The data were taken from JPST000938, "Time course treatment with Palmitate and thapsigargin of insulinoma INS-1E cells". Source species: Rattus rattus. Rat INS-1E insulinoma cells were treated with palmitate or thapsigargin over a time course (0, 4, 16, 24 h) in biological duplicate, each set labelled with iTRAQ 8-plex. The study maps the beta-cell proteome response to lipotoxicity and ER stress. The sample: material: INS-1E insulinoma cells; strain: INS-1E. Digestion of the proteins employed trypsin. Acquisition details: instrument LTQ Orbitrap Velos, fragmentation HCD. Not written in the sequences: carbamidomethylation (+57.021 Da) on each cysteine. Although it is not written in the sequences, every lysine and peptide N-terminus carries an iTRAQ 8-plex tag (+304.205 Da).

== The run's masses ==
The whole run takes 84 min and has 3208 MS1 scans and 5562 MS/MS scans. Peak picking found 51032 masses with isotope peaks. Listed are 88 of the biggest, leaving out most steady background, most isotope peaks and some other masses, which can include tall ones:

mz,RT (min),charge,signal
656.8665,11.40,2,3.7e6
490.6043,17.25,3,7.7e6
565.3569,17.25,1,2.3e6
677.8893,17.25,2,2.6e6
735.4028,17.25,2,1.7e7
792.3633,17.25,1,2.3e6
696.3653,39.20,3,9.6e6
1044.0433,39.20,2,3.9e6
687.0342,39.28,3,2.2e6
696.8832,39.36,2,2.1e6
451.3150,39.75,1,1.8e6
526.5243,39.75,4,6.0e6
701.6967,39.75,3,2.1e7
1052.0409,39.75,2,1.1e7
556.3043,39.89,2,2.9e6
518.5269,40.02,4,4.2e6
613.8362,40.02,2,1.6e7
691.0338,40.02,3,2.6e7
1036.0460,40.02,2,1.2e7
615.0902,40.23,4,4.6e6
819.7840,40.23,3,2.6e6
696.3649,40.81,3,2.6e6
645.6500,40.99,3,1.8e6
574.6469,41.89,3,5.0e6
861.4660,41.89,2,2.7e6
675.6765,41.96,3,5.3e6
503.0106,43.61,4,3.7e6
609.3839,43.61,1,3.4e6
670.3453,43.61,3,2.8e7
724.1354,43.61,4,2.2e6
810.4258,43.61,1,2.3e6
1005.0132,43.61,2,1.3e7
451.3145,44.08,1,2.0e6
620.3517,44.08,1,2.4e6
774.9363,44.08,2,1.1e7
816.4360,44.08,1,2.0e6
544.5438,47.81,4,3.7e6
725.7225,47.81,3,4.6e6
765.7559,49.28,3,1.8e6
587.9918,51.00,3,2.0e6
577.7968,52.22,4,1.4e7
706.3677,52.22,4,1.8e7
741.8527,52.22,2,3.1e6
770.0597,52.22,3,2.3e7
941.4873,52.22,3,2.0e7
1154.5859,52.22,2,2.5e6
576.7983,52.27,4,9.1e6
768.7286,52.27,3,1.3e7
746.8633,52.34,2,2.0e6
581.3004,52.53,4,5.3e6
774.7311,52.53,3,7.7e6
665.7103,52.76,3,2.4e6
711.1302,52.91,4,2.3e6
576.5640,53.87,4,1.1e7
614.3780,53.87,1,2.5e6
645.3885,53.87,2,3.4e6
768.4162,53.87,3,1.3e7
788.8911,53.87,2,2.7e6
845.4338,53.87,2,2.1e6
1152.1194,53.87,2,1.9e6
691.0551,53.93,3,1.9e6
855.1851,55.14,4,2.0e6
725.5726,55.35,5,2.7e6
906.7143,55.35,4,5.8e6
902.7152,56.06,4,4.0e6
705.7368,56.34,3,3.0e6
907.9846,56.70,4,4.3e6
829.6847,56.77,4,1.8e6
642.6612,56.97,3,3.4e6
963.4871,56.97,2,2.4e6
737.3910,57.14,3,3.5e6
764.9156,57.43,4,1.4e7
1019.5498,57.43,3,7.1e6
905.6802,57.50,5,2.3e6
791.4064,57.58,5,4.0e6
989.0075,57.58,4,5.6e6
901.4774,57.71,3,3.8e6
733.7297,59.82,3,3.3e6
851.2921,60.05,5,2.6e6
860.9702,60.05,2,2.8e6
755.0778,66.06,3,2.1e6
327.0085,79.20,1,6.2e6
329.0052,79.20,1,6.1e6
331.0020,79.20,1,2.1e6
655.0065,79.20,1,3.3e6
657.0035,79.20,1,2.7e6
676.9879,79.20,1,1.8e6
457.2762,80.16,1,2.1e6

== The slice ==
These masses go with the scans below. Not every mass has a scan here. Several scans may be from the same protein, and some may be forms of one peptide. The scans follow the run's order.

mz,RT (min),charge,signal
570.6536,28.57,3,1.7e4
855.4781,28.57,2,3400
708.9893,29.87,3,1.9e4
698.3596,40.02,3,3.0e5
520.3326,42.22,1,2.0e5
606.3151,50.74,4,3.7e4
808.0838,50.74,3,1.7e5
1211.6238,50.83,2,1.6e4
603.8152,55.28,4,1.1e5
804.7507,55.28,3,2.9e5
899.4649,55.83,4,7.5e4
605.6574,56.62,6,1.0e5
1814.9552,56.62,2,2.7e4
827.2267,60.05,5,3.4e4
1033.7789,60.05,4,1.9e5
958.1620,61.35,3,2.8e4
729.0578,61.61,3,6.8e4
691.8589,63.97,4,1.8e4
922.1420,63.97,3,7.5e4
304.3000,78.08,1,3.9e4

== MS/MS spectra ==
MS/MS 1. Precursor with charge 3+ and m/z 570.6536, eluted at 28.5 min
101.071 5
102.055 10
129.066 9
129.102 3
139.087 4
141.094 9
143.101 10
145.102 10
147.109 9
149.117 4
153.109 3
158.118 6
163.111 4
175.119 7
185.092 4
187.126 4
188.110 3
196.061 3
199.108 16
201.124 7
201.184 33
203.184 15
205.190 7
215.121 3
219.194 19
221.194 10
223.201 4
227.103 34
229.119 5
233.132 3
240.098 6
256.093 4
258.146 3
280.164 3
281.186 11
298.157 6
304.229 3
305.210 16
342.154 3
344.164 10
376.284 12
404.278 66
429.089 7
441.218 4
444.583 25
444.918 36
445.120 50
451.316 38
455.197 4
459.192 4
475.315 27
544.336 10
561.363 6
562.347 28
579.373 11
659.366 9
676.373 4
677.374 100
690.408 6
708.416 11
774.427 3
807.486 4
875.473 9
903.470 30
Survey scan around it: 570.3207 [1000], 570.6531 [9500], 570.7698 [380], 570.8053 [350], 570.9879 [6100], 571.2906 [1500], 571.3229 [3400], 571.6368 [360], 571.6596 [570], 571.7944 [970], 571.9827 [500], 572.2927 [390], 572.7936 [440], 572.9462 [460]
Possible peptides:
#1 VASDPEVEQK: 99%
Fragment matches: 101.071 is imm(Q), 102.055 is imm(E), 199.108 is int PE-CO, 201.124 is int EV-CO, 227.103 is int PE, 229.119 is int EV, 305.210 is tag ion, 376.284 is a1, 404.278 is b1, 451.316 is y1, 475.315 is b2, 544.336 is b3-H2O, 561.363 is y2-H2O, 562.347 is b3, 579.373 is y2, 659.366 is b4-H2O, 677.374 is b4, 690.408 is y3-H2O, 708.416 is y3, 774.427 is b5, 807.486 is y4, 875.473 is a6, 903.470 is b6

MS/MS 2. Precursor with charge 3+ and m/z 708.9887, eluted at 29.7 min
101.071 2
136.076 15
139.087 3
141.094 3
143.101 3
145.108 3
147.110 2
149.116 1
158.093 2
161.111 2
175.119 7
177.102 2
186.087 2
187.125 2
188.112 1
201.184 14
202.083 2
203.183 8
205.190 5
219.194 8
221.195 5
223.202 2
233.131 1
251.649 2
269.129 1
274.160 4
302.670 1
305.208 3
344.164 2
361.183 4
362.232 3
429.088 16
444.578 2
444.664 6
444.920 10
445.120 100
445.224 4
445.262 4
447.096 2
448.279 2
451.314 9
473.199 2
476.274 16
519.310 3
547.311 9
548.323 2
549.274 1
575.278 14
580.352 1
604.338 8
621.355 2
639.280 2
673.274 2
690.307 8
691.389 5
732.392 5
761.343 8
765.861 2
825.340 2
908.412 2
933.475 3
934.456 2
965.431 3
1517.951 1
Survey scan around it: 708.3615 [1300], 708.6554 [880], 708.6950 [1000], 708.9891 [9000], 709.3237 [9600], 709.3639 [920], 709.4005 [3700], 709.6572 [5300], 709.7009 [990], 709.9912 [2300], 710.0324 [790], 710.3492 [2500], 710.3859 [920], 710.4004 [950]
Possible peptides:
#1 GNAGQSNYGFAN(+0.98)STM(+15.99)ER: 80%
#2 GNAGQSN(+0.98)YGFANSTM(+15.99)ER: 10%
Fragment matches for the first candidate: 101.071 is imm(Q), 136.076 is imm(Y), 158.093 is y1-NH3, 175.119 is y1, 305.208 is tag ion, 362.232 is b1, 448.279 is a2, 476.274 is b2, 519.310 is a3, 547.311 is b3, 548.323 is b3 isotope, 575.278 is y5-CH4SO, 604.338 is b4, 639.280 is y5, 690.307 is y6-CH4SO, 732.392 is b5, 761.343 is y7-CH4SO, 825.340 is y7, 908.412 is y8-CH4SO, 933.475 is b7, 965.431 is y9-CH4SO

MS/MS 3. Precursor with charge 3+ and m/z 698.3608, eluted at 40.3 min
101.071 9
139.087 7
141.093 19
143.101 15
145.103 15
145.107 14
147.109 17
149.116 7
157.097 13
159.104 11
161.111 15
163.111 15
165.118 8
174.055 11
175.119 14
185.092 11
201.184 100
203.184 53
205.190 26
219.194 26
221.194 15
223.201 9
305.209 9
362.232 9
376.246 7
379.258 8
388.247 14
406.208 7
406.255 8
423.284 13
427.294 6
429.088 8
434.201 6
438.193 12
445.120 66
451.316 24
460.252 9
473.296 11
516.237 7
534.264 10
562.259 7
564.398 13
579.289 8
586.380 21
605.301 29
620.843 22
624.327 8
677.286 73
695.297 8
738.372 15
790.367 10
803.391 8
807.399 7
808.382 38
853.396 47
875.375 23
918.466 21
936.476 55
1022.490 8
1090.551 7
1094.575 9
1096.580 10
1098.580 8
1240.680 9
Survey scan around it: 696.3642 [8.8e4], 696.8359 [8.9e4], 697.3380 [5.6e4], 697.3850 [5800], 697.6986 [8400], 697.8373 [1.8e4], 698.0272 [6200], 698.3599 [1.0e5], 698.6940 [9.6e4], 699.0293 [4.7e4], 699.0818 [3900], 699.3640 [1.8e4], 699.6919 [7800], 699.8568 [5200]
Possible peptides: not identified

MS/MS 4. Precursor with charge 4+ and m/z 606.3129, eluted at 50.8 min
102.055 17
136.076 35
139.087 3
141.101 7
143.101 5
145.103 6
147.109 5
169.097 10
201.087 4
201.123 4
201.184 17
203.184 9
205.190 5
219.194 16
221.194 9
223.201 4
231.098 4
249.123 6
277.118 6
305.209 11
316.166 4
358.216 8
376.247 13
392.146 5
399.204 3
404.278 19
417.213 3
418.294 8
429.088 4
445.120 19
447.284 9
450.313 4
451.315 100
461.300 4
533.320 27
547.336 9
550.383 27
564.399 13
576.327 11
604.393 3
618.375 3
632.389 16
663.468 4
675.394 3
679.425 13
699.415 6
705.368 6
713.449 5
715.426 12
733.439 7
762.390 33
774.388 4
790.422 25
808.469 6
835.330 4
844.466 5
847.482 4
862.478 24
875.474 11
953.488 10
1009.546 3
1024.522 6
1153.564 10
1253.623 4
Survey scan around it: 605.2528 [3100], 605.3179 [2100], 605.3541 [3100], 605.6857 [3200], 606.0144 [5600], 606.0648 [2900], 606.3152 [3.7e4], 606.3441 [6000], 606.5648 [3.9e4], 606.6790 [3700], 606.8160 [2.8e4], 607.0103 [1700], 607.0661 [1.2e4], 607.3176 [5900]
Possible peptides:
#1 AAEEGIPAFTCEEYVK: 99%
Fragment matches: 102.055 is imm(E), 136.076 is imm(Y), 305.209 is tag ion, 316.166 is int PAF, 376.247 is b1, 417.213 is int PAFT, 447.284 is b2, 451.315 is y1, 550.383 is y2, 576.327 is b3, 705.368 is b4, 713.449 is y3, 762.390 is b5, 774.388 is y10^2+, 847.482 is a6, 875.474 is b6

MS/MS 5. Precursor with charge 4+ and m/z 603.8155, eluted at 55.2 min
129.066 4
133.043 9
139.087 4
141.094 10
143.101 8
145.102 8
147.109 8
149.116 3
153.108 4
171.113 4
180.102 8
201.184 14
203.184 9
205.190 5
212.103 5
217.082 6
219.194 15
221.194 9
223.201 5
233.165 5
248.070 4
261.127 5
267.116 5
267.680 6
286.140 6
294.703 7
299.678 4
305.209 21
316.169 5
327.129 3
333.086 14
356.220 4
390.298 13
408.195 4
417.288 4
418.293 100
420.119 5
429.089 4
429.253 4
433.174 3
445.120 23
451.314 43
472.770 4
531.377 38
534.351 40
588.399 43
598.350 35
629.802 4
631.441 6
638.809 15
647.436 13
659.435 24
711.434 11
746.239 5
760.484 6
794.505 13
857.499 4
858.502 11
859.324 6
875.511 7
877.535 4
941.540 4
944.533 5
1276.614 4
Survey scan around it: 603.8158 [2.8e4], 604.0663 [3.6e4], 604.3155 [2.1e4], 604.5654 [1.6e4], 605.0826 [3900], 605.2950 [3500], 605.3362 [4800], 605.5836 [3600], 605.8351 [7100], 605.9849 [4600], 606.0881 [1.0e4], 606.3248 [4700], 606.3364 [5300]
Possible peptides:
#1 IIGATDSCGDLM(+15.99)FLM(+15.99)K: 99%
Fragment matches: 129.066 is int GA, 133.043 is imm(C(cam)), 171.113 is int IG, 217.082 is int TD, 248.070 is int SC, 261.127 is int LM(+15.99), 267.680 is y2-CH4SO^2+, 286.140 is int GDL, 299.678 is y2^2+, 305.209 is tag ion, 333.086 is int CGD, 356.220 is y3^2+, 390.298 is a1, 408.195 is int LM(+15.99)F, 418.293 is b1, 420.119 is int DSCG, 433.174 is int GDLM(+15.99), 451.314 is y1, 531.377 is b2, 534.351 is y2-CH4SO, 588.399 is b3, 598.350 is y2, 631.441 is a4, 647.436 is y3-CH4SO, 659.435 is b4, 711.434 is y3, 760.484 is b5, 794.505 is y4-CH4SO, 857.499 is b6-H2O, 858.502 is y4, 875.511 is b6, 941.540 is y5-CH4SO, 944.533 is b7-H2O, 1276.614 is b10-H2O

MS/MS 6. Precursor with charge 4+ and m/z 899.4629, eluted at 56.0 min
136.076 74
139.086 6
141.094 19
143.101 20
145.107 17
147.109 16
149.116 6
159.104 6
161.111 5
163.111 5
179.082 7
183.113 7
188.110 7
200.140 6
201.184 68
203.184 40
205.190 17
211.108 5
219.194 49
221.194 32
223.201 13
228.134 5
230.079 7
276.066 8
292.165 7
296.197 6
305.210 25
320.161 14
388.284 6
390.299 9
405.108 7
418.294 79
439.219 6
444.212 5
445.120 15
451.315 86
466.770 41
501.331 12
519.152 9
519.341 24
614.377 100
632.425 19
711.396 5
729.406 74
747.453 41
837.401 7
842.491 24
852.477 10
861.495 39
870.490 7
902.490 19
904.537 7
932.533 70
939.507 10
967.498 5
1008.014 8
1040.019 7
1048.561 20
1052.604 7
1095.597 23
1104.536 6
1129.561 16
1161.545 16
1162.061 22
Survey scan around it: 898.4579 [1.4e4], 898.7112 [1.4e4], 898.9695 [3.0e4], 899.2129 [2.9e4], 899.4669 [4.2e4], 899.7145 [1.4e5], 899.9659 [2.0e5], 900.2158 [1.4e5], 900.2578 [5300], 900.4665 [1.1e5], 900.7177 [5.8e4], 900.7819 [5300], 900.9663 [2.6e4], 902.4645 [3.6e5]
Possible peptides: not identified

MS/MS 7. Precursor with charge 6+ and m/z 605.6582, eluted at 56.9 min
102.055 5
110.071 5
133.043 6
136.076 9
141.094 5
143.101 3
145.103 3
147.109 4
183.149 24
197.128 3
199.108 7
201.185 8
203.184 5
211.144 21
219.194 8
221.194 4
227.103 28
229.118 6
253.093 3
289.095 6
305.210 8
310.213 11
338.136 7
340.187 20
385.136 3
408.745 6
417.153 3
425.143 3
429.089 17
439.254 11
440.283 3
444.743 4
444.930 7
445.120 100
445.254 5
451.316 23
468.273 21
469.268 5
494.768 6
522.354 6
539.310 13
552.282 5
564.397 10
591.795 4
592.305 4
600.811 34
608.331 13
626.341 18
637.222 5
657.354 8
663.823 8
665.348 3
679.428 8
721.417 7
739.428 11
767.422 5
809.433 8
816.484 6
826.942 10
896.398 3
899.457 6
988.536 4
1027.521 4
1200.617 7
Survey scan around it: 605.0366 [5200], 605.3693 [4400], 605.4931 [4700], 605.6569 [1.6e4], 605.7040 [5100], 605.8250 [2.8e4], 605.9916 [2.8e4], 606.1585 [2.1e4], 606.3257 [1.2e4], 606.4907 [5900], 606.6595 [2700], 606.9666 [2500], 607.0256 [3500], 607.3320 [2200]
Possible peptides:
#1 YASICQQNGIVPIVEPEILPDGDHDLK: 99%
Fragment matches: 102.055 is imm(E), 110.071 is imm(H), 133.043 is imm(C(cam)), 136.076 is imm(Y), 305.210 is tag ion, 310.213 is int IVP, 340.187 is int PEI, 385.136 is int PDGD, 408.745 is y4^2+, 417.153 is int CQQ, 425.143 is int DGDH, 439.254 is int PIVE, 440.283 is a1, 451.316 is y1, 468.273 is b1, 469.268 is b1 isotope, 494.768 is y6^2+, 539.310 is b2, 552.282 is y7^2+, 564.397 is y2, 591.795 is y8-H2O^2+, 592.305 is y8-NH3^2+, 600.811 is y8^2+, 608.331 is b3-H2O, 626.341 is b3, 637.222 is int PDGDHD, 657.354 is y9^2+, 665.348 is y15^3+, 679.428 is y3, 721.417 is b4-H2O, 739.428 is b4, 816.484 is y4, 826.942 is y12^2+, 899.457 is b5, 988.536 is y6, 1027.521 is b6, 1200.617 is y8

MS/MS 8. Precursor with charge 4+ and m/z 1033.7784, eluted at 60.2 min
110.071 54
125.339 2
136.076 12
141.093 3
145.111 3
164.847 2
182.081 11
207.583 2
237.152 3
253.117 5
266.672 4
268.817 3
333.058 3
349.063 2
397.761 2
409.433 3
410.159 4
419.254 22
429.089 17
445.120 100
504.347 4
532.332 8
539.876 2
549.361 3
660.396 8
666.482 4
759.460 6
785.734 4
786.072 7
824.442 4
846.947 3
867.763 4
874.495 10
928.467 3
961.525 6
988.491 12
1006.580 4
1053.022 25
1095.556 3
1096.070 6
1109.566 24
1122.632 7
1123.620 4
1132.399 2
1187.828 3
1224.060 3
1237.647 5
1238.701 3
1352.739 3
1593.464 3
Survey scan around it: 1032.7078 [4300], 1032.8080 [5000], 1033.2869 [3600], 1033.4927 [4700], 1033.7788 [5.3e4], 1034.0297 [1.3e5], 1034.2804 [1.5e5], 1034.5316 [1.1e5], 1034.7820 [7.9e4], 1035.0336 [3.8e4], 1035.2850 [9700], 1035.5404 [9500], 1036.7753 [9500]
Possible peptides:
#1 NIQVDSPYDISRAPDELHYTYLDTFGRPVIVAY: 90%
Fragment matches: 110.071 is imm(H), 136.076 is imm(Y), 182.081 is y1, 253.117 is y2, 419.254 is b1, 504.347 is a2, 532.332 is b2, 660.396 is b3, 759.460 is b4, 785.734 is b18^3+, 786.072 is b18^3+ isotope, 846.947 is b12^2+, 874.495 is b5, 961.525 is b6, 988.491 is b15^2+, 1053.022 is b16^2+, 1109.566 is b17^2+, 1122.632 is y10, 1123.620 is y10 isotope, 1237.647 is y11

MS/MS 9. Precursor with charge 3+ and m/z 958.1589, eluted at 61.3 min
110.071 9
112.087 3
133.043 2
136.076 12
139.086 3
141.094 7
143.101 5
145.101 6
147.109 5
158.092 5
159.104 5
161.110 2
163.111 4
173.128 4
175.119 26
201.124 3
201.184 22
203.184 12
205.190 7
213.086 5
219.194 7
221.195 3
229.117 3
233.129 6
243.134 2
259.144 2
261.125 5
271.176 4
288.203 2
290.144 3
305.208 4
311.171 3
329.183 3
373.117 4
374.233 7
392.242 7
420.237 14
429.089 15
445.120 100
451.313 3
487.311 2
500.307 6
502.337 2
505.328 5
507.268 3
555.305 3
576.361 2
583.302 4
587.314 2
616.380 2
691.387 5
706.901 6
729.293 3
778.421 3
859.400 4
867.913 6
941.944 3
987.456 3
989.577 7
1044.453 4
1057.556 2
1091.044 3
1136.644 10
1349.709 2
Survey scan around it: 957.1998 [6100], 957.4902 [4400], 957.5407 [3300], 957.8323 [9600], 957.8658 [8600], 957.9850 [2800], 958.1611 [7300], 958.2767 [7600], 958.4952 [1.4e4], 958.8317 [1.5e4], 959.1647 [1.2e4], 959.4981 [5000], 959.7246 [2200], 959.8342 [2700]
Possible peptides:
#1 SLADSLDRAECPDFPYLNTLLR as its M+2 isotope: 99%
Fragment matches: 112.087 is imm(R-NH3), 133.043 is imm(C(cam)), 136.076 is imm(Y), 158.092 is y1-NH3, 175.119 is y1, 271.176 is y2-NH3, 288.203 is y2, 305.208 is tag ion, 311.171 is int LNT-H2O, 329.183 is int LNT, 373.117 is int CPD, 392.242 is b1, 487.311 is b2-H2O, 502.337 is y4, 505.328 is b2, 576.361 is b3, 616.380 is y5, 691.387 is b4, 778.421 is b5, 859.400 is b13-NH3^2+, 867.913 is b13^2+, 989.577 is y8, 1136.644 is y9

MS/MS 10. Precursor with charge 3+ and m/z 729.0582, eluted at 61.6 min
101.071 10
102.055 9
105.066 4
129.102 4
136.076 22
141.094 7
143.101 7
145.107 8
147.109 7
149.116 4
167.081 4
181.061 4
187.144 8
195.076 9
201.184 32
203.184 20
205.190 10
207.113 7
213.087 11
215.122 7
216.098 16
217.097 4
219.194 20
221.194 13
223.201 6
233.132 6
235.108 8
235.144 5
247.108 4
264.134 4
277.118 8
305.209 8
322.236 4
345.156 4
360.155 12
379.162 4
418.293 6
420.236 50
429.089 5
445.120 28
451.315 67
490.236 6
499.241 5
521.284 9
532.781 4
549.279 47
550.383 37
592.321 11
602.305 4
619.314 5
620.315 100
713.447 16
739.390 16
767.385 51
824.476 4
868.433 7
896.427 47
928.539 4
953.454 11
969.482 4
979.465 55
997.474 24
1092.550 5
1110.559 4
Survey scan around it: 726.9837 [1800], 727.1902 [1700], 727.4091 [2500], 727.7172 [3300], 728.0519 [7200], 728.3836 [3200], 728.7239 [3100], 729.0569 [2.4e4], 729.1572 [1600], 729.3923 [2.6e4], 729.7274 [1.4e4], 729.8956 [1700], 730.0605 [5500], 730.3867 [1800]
Possible peptides:
#1 DEAFETIFSQYVK: 99%
Fragment matches: 101.071 is imm(Q), 102.055 is imm(E), 136.076 is imm(Y), 207.113 is int FS-CO, 216.098 is int SQ, 217.097 is int FS-H2O, 235.108 is int FS, 277.118 is int FE, 305.209 is tag ion, 379.162 is int SQY, 420.236 is b1, 451.315 is y1, 521.284 is a2, 549.279 is b2, 550.383 is y2, 592.321 is a3, 602.305 is b3-H2O, 620.315 is b3, 713.447 is y3, 739.390 is a4, 767.385 is b4, 824.476 is y4-NH3, 868.433 is a5, 896.427 is b5, 928.539 is y5, 969.482 is a6, 979.465 is b6-H2O, 997.474 is b6, 1092.550 is b7-H2O, 1110.559 is b7

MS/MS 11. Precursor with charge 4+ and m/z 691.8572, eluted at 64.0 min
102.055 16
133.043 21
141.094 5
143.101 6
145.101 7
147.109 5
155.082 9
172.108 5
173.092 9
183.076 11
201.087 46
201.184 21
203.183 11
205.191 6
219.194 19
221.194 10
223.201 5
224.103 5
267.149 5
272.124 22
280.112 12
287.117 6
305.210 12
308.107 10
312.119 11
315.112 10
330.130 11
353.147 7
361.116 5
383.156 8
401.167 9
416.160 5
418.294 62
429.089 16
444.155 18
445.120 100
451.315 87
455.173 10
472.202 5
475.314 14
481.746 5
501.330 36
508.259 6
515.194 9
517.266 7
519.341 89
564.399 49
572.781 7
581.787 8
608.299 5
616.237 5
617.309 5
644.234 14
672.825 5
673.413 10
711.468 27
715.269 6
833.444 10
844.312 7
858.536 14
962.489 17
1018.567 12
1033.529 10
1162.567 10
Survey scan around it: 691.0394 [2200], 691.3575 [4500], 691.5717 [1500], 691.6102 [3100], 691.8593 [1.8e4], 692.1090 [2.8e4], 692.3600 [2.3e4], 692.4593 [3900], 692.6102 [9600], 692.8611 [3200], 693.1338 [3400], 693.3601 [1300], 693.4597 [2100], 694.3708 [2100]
Possible peptides:
#1 LTPGCEAEAEAEAICFFIK: 99%
Fragment matches: 102.055 is imm(E), 133.043 is imm(C(cam)), 155.082 is int PG, 173.092 is int EA-CO, 183.076 is int EA-H2O, 201.087 is int EA, 272.124 is int AEA, 280.112 is int CF-CO, 305.210 is tag ion, 308.107 is int CF, 312.119 is int EAE-H2O, 315.112 is int PGC, 330.130 is int EAE, 361.116 is int CEA, 401.167 is int EAEA, 416.160 is int TPGC, 418.294 is b1, 444.155 is int PGCE, 451.315 is y1, 455.173 is int CFF, 501.330 is b2-H2O, 515.194 is int PGCEA, 519.341 is b2, 564.399 is y2, 644.234 is int PGCEAE, 673.413 is b4, 711.468 is y3, 833.444 is b5, 858.536 is y4, 962.489 is b6, 1018.567 is y5, 1033.529 is b7, 1162.567 is b8

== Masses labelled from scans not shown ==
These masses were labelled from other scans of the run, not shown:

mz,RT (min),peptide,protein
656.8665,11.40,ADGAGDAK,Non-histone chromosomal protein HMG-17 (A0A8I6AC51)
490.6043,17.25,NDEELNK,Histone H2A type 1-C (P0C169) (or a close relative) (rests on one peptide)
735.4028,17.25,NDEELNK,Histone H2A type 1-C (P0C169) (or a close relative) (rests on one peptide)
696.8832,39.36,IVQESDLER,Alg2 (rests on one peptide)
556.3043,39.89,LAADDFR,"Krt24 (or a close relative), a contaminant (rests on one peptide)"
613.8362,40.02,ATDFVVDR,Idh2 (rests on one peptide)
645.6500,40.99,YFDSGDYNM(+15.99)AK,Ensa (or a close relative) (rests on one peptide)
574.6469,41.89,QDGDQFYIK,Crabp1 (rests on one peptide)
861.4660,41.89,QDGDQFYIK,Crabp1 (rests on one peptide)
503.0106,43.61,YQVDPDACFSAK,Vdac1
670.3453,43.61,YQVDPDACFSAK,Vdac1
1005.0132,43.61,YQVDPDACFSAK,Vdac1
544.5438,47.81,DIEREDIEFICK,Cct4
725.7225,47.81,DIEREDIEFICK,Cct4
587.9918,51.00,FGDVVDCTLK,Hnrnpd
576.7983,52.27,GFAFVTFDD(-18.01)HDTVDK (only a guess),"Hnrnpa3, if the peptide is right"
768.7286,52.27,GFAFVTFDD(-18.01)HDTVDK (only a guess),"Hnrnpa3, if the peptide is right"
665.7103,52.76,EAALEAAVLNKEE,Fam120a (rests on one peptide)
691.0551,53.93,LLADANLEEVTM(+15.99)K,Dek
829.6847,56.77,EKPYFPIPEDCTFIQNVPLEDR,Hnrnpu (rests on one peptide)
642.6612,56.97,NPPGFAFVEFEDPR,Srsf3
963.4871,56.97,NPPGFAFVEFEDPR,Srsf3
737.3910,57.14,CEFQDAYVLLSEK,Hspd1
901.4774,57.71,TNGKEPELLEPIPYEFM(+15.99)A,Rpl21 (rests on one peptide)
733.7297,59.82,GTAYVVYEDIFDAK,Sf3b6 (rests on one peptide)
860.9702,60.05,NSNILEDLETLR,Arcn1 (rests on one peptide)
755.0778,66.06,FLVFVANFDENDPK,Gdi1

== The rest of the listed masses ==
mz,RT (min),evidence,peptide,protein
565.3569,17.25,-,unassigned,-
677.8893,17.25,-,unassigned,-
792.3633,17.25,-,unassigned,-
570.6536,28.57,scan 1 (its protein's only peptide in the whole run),VASDPEVEQK,Anln (rests on one peptide)
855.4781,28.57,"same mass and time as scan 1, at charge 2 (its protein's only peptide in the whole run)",VASDPEVEQK,Anln (rests on one peptide)
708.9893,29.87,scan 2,GNAGQSNYGFAN(+0.98)STM(+15.99)ER (uncertain),Fasn
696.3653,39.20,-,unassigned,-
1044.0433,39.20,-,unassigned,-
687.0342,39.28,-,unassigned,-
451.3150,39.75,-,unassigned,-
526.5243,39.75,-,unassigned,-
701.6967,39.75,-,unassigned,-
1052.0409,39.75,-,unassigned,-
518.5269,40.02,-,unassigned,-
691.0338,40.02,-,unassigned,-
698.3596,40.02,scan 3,unassigned,-
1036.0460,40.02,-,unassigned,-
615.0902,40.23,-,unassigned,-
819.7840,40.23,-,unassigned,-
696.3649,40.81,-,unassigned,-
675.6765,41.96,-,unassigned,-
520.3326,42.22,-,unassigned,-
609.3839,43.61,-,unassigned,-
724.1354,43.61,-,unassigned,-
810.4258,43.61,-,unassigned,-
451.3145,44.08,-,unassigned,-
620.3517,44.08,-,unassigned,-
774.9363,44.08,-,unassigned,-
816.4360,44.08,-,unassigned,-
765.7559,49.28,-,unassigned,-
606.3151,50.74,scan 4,AAEEGIPAFTCEEYVK,Dis3
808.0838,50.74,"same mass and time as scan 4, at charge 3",AAEEGIPAFTCEEYVK,Dis3
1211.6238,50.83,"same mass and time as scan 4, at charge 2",AAEEGIPAFTCEEYVK,Dis3
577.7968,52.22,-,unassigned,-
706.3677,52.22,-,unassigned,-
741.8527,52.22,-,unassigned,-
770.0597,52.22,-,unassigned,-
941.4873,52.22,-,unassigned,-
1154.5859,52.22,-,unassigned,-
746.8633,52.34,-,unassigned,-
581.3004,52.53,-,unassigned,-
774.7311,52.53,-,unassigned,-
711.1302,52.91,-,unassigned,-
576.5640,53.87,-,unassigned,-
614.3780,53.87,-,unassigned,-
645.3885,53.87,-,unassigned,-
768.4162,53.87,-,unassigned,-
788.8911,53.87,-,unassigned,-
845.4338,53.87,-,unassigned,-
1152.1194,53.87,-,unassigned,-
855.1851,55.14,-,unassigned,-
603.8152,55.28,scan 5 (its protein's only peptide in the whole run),IIGATDSCGDLM(+15.99)FLM(+15.99)K,Cbx5 (rests on one peptide)
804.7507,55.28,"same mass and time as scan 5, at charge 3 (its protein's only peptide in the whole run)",IIGATDSCGDLM(+15.99)FLM(+15.99)K,Cbx5 (rests on one peptide)
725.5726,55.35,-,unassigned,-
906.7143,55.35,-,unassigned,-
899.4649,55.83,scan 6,unassigned,-
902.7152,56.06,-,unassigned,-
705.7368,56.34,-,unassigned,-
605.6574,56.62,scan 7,YASICQQNGIVPIVEPEILPDGDHDLK,Aldoa (or a close relative)
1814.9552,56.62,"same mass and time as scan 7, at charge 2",YASICQQNGIVPIVEPEILPDGDHDLK,Aldoa (or a close relative)
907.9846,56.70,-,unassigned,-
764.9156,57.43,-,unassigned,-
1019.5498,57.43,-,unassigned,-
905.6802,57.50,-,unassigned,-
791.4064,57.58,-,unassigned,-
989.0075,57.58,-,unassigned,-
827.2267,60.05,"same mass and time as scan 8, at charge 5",NIQVDSPYDISRAPDELHYTYLDTFGRPVIVAY,Rpn1
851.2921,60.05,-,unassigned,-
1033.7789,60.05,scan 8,NIQVDSPYDISRAPDELHYTYLDTFGRPVIVAY,Rpn1
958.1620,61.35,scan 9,SLADSLDRAECPDFPYLNTLLR as its M+2 isotope,Dis3
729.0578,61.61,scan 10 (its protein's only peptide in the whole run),DEAFETIFSQYVK,Gramd4 (rests on one peptide)
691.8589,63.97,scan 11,LTPGCEAEAEAEAICFFIK,Fasn
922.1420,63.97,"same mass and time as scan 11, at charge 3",LTPGCEAEAEAEAICFFIK,Fasn
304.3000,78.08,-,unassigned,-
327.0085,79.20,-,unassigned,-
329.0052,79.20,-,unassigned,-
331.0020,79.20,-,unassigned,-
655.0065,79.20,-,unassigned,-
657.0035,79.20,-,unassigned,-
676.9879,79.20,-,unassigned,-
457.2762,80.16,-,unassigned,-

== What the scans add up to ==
- Scans 2 and 11: 2 peptides of Fatty acid synthase (Fasn, P12785, Rattus norvegicus). These scans cover residues 2021-2037 and 2349-2367 of its 2505 residues.
- Scans 4 and 9: 2 peptides of DIS3 homolog, exosome endoribonuclease and 3'-5' exoribonuclease (Dis3, F7EPZ4, Rattus norvegicus). These scans cover residues 252-267 and 788-809 of its 1026 residues.